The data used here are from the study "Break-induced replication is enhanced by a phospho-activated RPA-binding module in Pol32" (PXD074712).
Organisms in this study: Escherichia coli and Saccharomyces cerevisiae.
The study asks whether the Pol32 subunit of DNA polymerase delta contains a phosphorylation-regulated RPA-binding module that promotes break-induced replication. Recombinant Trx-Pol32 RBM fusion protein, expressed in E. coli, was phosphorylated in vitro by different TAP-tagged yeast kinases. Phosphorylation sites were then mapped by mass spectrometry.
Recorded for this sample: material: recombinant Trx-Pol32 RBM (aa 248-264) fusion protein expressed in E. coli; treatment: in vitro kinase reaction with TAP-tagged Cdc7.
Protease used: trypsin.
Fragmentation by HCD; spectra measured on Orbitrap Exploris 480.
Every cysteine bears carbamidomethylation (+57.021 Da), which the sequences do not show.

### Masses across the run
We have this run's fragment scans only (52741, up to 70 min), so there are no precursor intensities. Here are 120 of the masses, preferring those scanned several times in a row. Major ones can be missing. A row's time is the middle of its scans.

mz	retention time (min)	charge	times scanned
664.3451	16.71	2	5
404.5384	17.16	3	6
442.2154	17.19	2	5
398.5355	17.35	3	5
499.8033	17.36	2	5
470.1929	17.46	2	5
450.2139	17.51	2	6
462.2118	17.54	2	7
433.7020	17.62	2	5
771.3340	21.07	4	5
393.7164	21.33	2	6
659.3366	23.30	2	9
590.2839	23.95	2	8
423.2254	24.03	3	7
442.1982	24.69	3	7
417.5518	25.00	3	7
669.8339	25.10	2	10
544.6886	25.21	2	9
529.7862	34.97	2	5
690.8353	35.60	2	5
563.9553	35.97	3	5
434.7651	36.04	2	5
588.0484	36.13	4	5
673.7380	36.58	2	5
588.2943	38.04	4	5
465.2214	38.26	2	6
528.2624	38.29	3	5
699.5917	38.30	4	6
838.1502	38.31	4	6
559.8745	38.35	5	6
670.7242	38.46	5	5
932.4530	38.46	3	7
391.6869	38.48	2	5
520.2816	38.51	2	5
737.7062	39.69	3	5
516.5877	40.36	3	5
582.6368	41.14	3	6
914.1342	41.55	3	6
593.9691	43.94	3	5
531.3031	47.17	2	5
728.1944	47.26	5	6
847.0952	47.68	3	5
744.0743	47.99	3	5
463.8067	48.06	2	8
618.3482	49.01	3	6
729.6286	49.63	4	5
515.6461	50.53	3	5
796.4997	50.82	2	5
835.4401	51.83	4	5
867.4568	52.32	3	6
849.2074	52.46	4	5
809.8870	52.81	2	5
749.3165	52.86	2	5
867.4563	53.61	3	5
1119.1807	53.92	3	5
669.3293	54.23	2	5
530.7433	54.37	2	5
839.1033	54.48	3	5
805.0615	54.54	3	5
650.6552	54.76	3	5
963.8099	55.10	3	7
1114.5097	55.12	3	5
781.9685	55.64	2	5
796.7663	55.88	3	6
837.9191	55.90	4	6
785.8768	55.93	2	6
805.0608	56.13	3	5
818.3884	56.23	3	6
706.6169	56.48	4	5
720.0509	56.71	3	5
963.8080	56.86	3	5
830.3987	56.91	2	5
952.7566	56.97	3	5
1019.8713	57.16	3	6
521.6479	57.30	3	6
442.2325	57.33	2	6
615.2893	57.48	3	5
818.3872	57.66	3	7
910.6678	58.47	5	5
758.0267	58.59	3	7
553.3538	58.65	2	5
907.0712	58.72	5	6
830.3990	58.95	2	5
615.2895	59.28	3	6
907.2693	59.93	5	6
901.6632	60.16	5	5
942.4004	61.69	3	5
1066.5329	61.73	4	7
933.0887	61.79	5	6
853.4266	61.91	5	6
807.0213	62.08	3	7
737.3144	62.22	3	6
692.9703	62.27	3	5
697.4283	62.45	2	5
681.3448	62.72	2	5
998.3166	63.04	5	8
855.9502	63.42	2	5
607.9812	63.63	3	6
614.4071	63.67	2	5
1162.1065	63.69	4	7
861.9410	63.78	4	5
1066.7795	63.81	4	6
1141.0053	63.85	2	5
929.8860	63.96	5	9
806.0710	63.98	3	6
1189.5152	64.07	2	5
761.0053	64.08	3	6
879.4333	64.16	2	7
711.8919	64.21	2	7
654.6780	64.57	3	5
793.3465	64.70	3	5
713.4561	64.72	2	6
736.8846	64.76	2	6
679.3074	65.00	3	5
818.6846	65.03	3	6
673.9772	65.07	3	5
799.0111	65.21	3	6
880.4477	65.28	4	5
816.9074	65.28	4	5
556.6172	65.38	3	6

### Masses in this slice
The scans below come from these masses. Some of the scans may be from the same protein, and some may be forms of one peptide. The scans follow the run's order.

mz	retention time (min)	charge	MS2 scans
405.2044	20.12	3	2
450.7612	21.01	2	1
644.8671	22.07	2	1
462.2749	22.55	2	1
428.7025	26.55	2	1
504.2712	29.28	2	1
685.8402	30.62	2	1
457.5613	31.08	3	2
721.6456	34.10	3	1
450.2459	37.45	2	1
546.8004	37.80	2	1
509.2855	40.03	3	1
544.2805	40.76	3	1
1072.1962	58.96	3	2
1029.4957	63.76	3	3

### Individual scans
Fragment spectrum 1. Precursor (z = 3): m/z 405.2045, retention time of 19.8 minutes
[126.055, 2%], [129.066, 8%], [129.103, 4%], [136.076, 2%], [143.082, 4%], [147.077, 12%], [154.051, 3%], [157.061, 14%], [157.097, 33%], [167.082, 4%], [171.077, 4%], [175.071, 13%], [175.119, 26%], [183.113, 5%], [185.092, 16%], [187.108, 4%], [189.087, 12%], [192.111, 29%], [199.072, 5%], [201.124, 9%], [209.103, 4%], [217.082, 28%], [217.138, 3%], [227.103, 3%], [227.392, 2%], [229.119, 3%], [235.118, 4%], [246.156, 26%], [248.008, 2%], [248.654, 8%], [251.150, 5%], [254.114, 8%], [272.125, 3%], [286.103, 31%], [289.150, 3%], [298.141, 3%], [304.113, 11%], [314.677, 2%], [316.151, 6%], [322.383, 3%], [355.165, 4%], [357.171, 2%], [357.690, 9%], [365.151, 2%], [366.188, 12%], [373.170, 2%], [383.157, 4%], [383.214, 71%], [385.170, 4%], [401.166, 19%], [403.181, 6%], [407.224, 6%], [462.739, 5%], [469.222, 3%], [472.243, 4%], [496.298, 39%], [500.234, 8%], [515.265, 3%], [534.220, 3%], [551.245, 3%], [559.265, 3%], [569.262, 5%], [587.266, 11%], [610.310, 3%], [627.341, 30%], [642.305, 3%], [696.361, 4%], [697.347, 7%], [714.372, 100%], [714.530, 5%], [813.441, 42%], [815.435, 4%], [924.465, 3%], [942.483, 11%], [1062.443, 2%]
Matched peaks: {"714.37": "y6", "383.21": "y3", "813.44": "y7", "496.30": "y4", "157.10": "a2", "286.10": "SSE-H2O internal", "627.34": "y5", "192.11": "y3^2+", "217.08": "SE internal", "246.16": "y2", "175.12": "y1", "401.17": "b4", "185.09": "b2", "157.06": "SS-H2O internal", "175.07": "SS internal", "366.19": "y3-NH3", "189.09": "SE-CO internal", "147.08": "SS-CO internal", "304.11": "SSE internal", "587.27": "b6", "942.48": "y8", "357.69": "y6^2+", "201.12": "EV-CO internal", "254.11": "b3-H2O", "500.23": "b5", "248.65": "y4^2+", "697.35": "y6-NH3", "316.15": "SEV internal", "403.18": "SSEV internal", "407.22": "y7^2+", "251.15": "IH internal", "462.74": "y8-H2O^2+", "569.26": "b6-H2O", "199.07": "SE-H2O internal", "187.11": "VS internal", "383.16": "b4-H2O", "472.24": "a5", "209.10": "HA internal", "167.08": "b2-H2O", "696.36": "y6-H2O", "515.27": "y9^2+", "298.14": "SEV-H2O internal", "610.31": "y5-NH3", "924.47": "y8-H2O", "229.12": "EV internal", "272.13": "b3", "469.22": "SMIH internal", "373.17": "a4"}
Rank 1: PSSEVSMIHAR
Posterior probability: 99%
From: Osmotically-inducible putative lipoprotein OsmE (osmE, P0ADB2)

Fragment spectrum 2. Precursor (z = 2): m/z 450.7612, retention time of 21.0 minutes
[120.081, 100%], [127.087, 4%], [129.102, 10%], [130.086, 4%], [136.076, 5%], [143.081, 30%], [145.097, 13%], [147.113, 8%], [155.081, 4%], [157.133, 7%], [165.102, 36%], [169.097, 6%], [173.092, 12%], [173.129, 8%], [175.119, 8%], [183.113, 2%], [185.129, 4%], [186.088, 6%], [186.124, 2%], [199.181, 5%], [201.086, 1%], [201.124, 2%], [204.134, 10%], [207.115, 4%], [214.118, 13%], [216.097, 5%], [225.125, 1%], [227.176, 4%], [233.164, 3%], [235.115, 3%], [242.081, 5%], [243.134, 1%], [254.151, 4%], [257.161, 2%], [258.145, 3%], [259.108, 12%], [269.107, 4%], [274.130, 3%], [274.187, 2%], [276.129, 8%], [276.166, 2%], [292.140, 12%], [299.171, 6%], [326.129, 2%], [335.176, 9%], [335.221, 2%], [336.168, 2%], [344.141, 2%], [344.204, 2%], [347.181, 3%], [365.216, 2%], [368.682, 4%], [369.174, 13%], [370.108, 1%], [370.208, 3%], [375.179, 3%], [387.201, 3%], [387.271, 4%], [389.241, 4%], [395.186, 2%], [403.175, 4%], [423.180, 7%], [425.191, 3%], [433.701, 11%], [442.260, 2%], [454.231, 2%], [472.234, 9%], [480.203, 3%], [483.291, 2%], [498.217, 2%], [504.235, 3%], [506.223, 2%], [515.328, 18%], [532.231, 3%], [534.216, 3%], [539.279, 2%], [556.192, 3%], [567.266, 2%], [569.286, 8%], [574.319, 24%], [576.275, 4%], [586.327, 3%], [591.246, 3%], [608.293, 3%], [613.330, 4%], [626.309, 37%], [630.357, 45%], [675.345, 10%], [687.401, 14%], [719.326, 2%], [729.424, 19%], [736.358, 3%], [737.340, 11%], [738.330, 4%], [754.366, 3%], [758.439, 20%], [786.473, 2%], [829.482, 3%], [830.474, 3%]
Matched peaks: {"143.08": "b2", "574.32": "y5", "758.44": "y7", "687.40": "y6", "214.12": "b3", "129.10": "y1-H2O", "147.11": "y1", "389.24": "y3", "130.09": "y1-NH3", "258.15": "y2-H2O", "829.48": "y8", "186.12": "a3", "344.20": "y6^2+"}
Rank 1: AAALGQIEK
Posterior probability: 99%
From: Protein RecA (recA, P0A7G8)

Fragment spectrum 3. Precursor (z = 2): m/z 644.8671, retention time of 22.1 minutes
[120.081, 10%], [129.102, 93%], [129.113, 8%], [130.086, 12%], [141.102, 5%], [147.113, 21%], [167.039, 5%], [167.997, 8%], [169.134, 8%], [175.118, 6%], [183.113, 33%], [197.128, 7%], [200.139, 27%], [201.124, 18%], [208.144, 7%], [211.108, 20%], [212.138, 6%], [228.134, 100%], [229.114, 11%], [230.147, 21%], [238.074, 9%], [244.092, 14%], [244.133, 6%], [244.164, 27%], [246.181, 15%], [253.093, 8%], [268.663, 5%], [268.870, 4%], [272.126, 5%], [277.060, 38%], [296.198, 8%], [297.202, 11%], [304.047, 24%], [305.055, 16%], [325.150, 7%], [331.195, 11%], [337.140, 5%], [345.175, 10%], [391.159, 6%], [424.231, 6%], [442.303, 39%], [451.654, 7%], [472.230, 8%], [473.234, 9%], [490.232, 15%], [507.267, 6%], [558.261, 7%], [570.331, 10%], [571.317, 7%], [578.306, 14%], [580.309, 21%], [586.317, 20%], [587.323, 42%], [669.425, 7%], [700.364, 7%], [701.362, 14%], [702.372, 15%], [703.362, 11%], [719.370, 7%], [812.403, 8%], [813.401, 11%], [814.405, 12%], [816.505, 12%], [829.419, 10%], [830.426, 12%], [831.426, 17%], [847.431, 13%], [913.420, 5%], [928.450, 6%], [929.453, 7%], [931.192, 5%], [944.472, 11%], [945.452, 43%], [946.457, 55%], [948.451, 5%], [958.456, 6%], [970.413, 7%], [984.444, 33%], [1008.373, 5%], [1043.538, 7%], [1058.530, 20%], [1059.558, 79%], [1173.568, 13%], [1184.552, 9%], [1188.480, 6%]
Matched peaks: {"129.10": "y1-H2O", "442.30": "y4", "147.11": "y1", "230.15": "b2", "246.18": "y2", "701.36": "b6-H2O", "847.43": "b7", "816.51": "y7", "130.09": "y1-NH3", "944.47": "b8", "829.42": "b7-H2O", "120.08": "Imm-F", "345.18": "b3", "473.23": "b4", "669.43": "y6", "1043.54": "b9", "719.37": "b6", "212.14": "b2-H2O"}
Rank 1: TKDQFVQPVVK
Posterior probability: 99%
From: Osmotically-inducible putative lipoprotein OsmE (osmE, P0ADB2)

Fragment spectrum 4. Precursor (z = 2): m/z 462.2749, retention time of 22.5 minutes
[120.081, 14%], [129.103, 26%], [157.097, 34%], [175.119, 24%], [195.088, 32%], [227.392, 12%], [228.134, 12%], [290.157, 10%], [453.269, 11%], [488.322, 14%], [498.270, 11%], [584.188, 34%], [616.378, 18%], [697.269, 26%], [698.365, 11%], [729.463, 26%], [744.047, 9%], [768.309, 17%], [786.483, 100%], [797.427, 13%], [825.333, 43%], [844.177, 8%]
Matched peaks: {"786.48": "y7", "195.09": "b2", "729.46": "y6", "175.12": "y1", "616.38": "y5", "488.32": "y4", "453.27": "parent-H2O^2+"}
Rank 1: HGLQSILR
Posterior probability: 99%
From: Luciferase-like monooxygenase (yhbW, P0ADV5)

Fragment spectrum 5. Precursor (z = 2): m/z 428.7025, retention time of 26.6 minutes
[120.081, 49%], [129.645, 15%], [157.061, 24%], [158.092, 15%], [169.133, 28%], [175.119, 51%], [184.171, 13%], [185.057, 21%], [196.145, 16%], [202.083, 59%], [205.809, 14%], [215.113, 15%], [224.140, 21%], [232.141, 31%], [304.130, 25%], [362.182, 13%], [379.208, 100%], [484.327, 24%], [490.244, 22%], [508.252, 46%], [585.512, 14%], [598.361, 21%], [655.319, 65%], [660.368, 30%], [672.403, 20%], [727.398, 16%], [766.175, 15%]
Matched peaks: {"379.21": "y3", "655.32": "y5", "202.08": "b2", "175.12": "y1", "120.08": "Imm-F", "508.25": "y4", "232.14": "y2", "490.24": "y4-H2O", "185.06": "b2-NH3", "215.11": "y2-NH3", "158.09": "y1-NH3", "362.18": "y3-NH3"}
Rank 1: SNFEFGR
Posterior probability: 99%
From: Lactose permease (lacY, P02920)

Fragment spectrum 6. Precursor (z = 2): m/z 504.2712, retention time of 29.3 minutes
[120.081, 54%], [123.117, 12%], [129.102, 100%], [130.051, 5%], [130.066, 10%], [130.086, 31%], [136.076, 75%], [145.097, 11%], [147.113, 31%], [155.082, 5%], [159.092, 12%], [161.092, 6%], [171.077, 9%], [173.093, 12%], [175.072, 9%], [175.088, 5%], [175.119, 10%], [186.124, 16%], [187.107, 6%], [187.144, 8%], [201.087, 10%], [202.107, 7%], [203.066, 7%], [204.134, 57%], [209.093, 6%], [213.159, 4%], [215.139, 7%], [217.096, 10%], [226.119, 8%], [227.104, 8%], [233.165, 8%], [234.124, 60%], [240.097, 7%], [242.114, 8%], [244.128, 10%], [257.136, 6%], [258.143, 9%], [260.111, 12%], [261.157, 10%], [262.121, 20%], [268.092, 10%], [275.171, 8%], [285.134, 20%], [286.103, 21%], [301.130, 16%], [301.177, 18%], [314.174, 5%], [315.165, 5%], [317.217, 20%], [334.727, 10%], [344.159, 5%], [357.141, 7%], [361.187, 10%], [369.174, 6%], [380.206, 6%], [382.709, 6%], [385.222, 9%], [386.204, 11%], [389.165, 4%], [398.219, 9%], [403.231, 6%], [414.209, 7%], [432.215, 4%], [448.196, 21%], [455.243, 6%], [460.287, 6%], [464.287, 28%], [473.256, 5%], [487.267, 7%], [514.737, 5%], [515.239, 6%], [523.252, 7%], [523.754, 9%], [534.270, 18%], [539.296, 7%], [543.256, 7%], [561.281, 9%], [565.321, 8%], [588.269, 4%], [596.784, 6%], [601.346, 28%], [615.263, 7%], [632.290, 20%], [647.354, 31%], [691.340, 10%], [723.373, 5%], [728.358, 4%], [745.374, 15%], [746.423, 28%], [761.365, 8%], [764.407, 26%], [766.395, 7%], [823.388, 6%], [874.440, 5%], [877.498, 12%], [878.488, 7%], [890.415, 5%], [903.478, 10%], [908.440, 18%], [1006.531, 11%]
Matched peaks: {"129.10": "y1-H2O", "234.12": "a2", "120.08": "Imm-F", "647.35": "y5", "147.11": "y1", "130.09": "y1-NH3", "746.42": "y6", "262.12": "b2", "534.27": "y4", "386.20": "y3-NH3", "361.19": "b3", "385.22": "y3-H2O", "258.14": "y2-NH3", "275.17": "y2", "403.23": "y3", "344.16": "b3-NH3"}
Rank 1: NFVLMQQK
Posterior probability: 99%
From: UPF0716 protein FxsA (fxsA, P37147)
Probable second peptide in the scan: KDSTAELYHFIGK, charge 3, m/z 503.60; its peaks: y2 204.13, b2 244.13, y3 317.22, y4 464.29, y5 601.35, b6 632.29, b7 745.37, y6 764.41, y7 877.50, b8 908.44, y8 1006.53

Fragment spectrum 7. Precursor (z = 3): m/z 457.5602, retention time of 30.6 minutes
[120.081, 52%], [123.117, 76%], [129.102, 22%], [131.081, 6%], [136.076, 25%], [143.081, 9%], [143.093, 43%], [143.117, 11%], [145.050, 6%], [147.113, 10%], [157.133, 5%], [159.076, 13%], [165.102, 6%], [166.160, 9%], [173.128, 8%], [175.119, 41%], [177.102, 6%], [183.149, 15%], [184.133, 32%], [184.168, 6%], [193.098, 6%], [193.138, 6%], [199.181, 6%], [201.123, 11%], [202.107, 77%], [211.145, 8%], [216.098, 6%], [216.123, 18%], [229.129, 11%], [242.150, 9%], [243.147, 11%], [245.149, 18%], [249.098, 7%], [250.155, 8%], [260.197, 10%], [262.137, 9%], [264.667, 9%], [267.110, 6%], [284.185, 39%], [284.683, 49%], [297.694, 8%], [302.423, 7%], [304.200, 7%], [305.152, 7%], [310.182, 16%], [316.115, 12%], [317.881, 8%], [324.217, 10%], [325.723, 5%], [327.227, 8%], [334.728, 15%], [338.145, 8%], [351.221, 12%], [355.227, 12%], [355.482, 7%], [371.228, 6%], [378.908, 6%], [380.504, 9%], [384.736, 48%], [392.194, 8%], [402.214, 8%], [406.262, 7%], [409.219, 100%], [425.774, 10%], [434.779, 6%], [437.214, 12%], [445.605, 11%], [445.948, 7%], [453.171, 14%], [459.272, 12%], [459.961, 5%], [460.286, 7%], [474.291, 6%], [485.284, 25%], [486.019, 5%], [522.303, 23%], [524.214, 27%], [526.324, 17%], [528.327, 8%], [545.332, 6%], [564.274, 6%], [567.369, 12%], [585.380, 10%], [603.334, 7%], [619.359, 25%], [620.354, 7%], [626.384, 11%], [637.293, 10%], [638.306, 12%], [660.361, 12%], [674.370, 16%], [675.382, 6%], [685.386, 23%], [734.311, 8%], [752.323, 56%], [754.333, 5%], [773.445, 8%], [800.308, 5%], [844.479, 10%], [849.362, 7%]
Matched peaks: {"409.22": "y3", "752.32": "b7", "175.12": "y1", "524.21": "b5", "619.36": "y5", "136.08": "Imm-Y", "522.30": "y4", "310.18": "y5^2+", "453.17": "b4", "159.08": "a2", "316.12": "b3", "437.21": "HALD internal", "229.13": "y2-NH3", "637.29": "b6", "734.31": "b7-H2O", "392.19": "y3-NH3", "338.15": "AEH internal", "849.36": "b8"}
Rank 1: DAEHALDPIYAR
Posterior probability: 99%
From: Protein RecA (recA, P0A7G8)

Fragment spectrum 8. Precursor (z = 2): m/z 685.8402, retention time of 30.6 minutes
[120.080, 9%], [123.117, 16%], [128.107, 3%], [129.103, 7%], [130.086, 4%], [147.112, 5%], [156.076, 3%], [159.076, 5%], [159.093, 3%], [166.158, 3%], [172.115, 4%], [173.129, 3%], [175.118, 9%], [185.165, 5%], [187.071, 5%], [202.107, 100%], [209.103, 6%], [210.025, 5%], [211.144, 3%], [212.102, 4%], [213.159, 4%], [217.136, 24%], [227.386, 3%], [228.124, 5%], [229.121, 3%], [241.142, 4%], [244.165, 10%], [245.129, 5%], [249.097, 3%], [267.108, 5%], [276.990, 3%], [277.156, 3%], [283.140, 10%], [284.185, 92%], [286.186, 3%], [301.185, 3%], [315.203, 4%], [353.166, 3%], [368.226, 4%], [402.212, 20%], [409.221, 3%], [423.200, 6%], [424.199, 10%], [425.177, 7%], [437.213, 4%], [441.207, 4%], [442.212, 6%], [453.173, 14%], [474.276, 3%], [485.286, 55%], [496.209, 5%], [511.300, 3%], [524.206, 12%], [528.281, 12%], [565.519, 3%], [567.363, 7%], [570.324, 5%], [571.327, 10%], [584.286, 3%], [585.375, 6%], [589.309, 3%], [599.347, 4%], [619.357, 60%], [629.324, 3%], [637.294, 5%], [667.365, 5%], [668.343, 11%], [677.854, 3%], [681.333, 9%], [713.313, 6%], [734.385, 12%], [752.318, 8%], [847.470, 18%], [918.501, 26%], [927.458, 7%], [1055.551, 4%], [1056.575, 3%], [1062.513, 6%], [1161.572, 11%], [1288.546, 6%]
Same neutral mass as scan 7, at another charge and at about the same time. The peaks in common include scan 7's b4, b5, b6, b7, y1, y3 and y5.
Matched peaks: {"619.36": "y5", "918.50": "y8", "847.47": "y7", "453.17": "b4", "524.21": "b5", "734.39": "y6", "528.28": "y9^2+", "175.12": "y1", "752.32": "b7", "425.18": "a4", "159.08": "a2", "637.29": "b6", "187.07": "b2", "1055.55": "y9", "437.21": "HALD internal", "584.29": "y10-NH3^2+", "409.22": "y3"}
Rank 1: DAEHALDPIYAR
Posterior probability: 99%
From: Protein RecA (recA, P0A7G8)

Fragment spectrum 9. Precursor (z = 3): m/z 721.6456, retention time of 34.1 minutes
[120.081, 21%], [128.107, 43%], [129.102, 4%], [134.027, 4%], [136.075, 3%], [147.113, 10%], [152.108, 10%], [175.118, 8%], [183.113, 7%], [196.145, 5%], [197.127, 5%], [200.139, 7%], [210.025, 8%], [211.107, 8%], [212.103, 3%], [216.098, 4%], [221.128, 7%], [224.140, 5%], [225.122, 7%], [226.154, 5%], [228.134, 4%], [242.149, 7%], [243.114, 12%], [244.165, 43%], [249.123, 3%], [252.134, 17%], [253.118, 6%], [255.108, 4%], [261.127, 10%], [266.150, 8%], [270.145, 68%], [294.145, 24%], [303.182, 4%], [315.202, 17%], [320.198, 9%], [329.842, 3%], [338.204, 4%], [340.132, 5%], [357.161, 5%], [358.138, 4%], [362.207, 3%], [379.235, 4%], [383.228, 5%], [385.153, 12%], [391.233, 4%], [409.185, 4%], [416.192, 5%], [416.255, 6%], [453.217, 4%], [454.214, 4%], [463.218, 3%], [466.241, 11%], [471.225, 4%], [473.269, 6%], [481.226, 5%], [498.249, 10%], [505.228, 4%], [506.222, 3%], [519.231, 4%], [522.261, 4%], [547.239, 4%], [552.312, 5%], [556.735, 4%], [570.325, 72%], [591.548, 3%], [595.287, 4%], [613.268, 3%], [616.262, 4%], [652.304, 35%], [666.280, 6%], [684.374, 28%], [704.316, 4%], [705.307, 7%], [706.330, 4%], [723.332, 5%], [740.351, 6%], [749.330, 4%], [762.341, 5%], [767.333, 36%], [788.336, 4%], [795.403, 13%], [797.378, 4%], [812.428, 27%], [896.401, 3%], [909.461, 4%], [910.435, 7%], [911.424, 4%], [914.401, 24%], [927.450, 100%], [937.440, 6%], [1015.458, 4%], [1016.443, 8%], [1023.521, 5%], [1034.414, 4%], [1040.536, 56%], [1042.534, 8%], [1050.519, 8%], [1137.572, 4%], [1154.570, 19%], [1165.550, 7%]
Matched peaks: {"767.33": "y6", "652.30": "y5", "914.40": "y7", "120.08": "Imm-F", "466.24": "y3", "1016.44": "y21^2+", "175.12": "y1", "705.31": "b8", "303.18": "y2", "547.24": "b6", "1015.46": "y8", "749.33": "y6-H2O", "616.26": "b7-H2O", "556.74": "y9-NH3^2+", "595.29": "y4", "896.40": "y7-H2O", "136.08": "Imm-Y", "613.27": "y11-H2O^2+"}
Rank 1: MPGGGFSAGTGGGNTFDGEYQR
Posterior probability: 99%
From: UPF0716 protein FxsA (fxsA, P37147)

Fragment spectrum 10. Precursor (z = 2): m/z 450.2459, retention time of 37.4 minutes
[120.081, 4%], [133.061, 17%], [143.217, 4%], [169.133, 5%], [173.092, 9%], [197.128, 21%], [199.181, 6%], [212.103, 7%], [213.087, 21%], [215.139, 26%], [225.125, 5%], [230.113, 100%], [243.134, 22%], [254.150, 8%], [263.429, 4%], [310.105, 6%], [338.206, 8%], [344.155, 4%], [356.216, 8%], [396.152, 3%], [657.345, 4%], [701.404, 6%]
Matched peaks: {"230.11": "y2", "215.14": "a2", "243.13": "b2", "213.09": "y2-NH3", "133.06": "y1", "338.21": "b3-H2O", "356.22": "b3", "212.10": "y2-H2O", "225.13": "b2-H2O", "344.16": "y3", "657.35": "y6"}
Rank 1: ELLLSNPN
Posterior probability: 99%
From: Protein RecA (recA, P0A7G8)

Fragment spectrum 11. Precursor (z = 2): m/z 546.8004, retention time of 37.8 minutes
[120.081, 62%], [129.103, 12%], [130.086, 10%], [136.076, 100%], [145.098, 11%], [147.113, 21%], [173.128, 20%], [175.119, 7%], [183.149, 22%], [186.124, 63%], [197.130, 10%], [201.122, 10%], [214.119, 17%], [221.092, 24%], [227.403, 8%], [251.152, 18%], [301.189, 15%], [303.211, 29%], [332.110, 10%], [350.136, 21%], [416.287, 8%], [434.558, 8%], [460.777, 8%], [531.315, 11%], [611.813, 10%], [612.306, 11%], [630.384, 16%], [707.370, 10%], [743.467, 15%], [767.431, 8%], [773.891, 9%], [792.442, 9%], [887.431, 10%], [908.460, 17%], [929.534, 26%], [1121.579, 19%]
Matched peaks: {"136.08": "Imm-Y", "929.53": "y9", "221.09": "b2", "350.14": "b3", "147.11": "y1", "630.38": "y6", "743.47": "y7", "129.10": "y1-H2O", "531.32": "y5", "130.09": "y1-NH3", "416.29": "y4"}
Rank 1: YGELVDLGVK
Posterior probability: 99%
From: Protein RecA (recA, P0A7G8)

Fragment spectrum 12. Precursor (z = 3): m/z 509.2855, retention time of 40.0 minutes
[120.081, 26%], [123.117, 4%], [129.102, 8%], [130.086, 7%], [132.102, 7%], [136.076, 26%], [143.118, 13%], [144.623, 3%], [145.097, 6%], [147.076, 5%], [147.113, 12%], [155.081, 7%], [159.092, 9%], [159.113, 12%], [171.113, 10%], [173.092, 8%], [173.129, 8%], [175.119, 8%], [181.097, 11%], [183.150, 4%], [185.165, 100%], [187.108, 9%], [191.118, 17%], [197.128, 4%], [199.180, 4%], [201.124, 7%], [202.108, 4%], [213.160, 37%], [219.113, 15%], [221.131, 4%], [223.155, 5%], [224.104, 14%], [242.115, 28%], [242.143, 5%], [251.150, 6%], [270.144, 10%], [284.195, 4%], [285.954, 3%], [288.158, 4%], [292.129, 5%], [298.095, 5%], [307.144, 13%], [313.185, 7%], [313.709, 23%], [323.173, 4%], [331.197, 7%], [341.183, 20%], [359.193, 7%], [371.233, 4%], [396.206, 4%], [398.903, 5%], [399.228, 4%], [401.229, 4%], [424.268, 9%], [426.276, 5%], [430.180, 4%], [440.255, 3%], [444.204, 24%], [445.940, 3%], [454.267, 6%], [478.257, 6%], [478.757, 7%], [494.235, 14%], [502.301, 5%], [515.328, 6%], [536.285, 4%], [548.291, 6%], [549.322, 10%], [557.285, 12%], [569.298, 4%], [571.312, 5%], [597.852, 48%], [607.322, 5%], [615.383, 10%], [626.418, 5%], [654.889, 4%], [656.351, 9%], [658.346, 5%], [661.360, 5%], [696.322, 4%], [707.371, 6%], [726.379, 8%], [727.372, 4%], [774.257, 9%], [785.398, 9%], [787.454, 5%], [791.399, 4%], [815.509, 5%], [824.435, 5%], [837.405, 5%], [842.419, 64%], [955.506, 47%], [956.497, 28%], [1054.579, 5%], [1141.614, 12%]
Matched peaks: {"185.17": "a2", "842.42": "y7", "955.51": "y8", "213.16": "b2", "444.20": "y3", "307.14": "y2", "147.11": "y1", "557.29": "y4", "1141.61": "y10", "270.14": "TSV-H2O internal", "785.40": "y6", "656.35": "y5", "129.10": "y1-H2O", "359.19": "VATS internal", "478.76": "y8^2+ isotope", "130.09": "y1-NH3", "454.27": "b5-H2O", "478.26": "y8^2+", "571.31": "y10^2+", "1054.58": "y9", "288.16": "TSV internal", "284.20": "b3"}
Rank 1: IVATSVLGEVLHCK
Posterior probability: 99%
From: HTH-type transcriptional regulator MalT (malT, Q8X701)

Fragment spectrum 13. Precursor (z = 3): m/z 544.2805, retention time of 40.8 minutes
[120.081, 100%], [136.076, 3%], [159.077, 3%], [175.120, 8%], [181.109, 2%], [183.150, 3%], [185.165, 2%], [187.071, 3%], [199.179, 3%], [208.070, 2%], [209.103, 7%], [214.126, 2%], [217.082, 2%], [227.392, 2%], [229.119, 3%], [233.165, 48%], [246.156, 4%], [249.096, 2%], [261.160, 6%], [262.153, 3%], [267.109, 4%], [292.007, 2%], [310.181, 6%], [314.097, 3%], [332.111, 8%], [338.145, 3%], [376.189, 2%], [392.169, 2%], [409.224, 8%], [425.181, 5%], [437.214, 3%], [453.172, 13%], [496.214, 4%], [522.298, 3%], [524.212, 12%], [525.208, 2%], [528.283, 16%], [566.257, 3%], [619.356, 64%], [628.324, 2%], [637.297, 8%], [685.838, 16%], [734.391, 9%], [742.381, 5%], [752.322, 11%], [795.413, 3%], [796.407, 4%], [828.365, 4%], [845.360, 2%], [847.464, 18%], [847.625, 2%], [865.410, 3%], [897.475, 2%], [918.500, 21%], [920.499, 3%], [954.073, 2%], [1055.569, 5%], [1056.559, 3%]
Relative to scan 8, this peptide measures about 260.15 Da heavier. Recurring here: that scan's y1, y3, y5, y6, y7, y8, y9 and y9^2+.
Matched peaks: {"120.08": "Imm-F", "619.36": "y5", "233.17": "a2", "918.50": "y8", "847.46": "y7", "685.84": "y12^2+", "528.28": "y9^2+", "453.17": "DAEH internal", "734.39": "y6", "175.12": "y1", "409.22": "y3", "209.10": "HA internal", "261.16": "b2", "310.18": "y5^2+", "742.38": "y13^2+", "1055.57": "y9", "267.11": "EH internal", "246.16": "y2", "338.15": "AEH internal", "437.21": "HALD internal", "136.08": "Imm-Y", "522.30": "y4", "159.08": "DA-CO internal", "187.07": "DA internal", "229.12": "ID internal", "181.11": "HA-CO internal", "628.32": "y11^2+", "249.10": "EH-H2O internal", "376.19": "b3"}
Rank 1: FIDAEHALDPIYAR
Posterior probability: 99%
From: Protein RecA (recA, P0A7G8)

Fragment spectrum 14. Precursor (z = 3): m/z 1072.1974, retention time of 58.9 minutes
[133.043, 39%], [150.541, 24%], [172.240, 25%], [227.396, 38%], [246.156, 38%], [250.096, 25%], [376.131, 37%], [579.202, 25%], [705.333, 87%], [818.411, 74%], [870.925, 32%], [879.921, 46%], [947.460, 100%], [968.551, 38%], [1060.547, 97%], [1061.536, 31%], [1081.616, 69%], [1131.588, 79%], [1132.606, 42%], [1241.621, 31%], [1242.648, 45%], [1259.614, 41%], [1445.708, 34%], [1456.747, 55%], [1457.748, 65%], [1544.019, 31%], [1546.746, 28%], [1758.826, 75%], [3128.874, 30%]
Matched peaks: {"947.46": "y8", "1060.55": "y9", "705.33": "y6", "1131.59": "y10", "1758.83": "y16", "818.41": "y7", "1081.62": "b10", "1457.75": "b13 isotope", "1456.75": "b13", "879.92": "y16^2+", "133.04": "Imm-C(cam)", "968.55": "b9", "246.16": "y2", "376.13": "CSQ internal", "1445.71": "y13", "870.93": "y16-H2O^2+", "1241.62": "y11-H2O", "1546.75": "y14"}
Rank 1: KLGVDIDNLLCSQPDTGEQALEICDALAR
Posterior probability: 90%
From: Protein RecA (recA, P0A7G8)

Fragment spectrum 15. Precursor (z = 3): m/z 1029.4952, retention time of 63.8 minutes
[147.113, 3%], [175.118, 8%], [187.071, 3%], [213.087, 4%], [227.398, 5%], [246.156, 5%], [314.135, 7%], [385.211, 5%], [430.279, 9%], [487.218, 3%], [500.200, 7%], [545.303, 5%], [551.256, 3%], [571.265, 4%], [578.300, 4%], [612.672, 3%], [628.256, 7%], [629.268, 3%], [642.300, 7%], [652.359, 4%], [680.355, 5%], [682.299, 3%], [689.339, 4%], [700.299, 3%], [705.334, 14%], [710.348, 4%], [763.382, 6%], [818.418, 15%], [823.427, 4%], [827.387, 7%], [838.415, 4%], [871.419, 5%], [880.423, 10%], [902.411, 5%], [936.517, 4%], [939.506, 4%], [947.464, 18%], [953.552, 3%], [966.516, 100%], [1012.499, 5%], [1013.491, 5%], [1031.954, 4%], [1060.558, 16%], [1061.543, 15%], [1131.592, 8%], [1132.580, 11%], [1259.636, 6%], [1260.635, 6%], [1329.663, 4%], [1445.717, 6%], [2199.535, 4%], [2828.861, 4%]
Compared with scan 14, the neutral mass is about 128.11 Da lighter. Shared peaks include scan 14's y2, y6, y7, y8, y9, y10 and y13.
Matched peaks: {"947.46": "y8", "1060.56": "y9", "818.42": "y7", "705.33": "y6", "430.28": "y4", "175.12": "y1", "1131.59": "y10", "500.20": "PDTGE internal", "628.26": "PDTGEQ internal", "314.14": "PDT internal", "1260.64": "y11 isotope", "1259.64": "y11", "1445.72": "y13", "385.21": "b4", "246.16": "y2", "871.42": "y16-NH3^2+", "545.30": "y5", "823.43": "b8-NH3", "936.52": "b9-NH3", "710.35": "b7-NH3"}
Rank 1: LGVDIDNLLCSQPDTGEQALEICDALAR
Posterior probability: 90%
From: Protein RecA (recA, P0A7G8)

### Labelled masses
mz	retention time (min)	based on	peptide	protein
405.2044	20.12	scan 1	PSSEVSMIHAR	osmE
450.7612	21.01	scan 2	AAALGQIEK	recA
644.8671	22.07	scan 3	TKDQFVQPVVK	osmE
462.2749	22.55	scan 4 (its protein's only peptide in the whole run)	HGLQSILR	yhbW (rests on one peptide)
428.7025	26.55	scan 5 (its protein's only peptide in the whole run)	SNFEFGR	lacY (rests on one peptide)
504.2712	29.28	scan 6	NFVLMQQK	fxsA
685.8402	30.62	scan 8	DAEHALDPIYAR	recA
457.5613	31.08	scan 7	DAEHALDPIYAR	recA
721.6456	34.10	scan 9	MPGGGFSAGTGGGNTFDGEYQR	fxsA
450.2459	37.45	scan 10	ELLLSNPN	recA
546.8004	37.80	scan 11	YGELVDLGVK	recA
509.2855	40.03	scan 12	IVATSVLGEVLHCK	malT
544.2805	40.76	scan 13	FIDAEHALDPIYAR	recA
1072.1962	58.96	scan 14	KLGVDIDNLLCSQPDTGEQALEICDALAR	recA
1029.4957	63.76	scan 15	LGVDIDNLLCSQPDTGEQALEICDALAR	recA

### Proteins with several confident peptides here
- Scans 1 and 3: 2 peptides of Osmotically-inducible putative lipoprotein OsmE (osmE, P0ADB2). These scans cover residues 27-37 and 55-65 of its 112 residues.
- Scans 2, 7, 8, 10, 11, 13, 14 and 15: 7 peptides of Protein RecA (recA, P0A7G8). These scans cover residues 12-20, 93-135, 272-281 and 326-333 of its 353 residues.
- Scans 6 and 9: 2 peptides of UPF0716 protein FxsA (fxsA, P37147). These scans cover residues 54-61 and 121-142 of its 158 residues.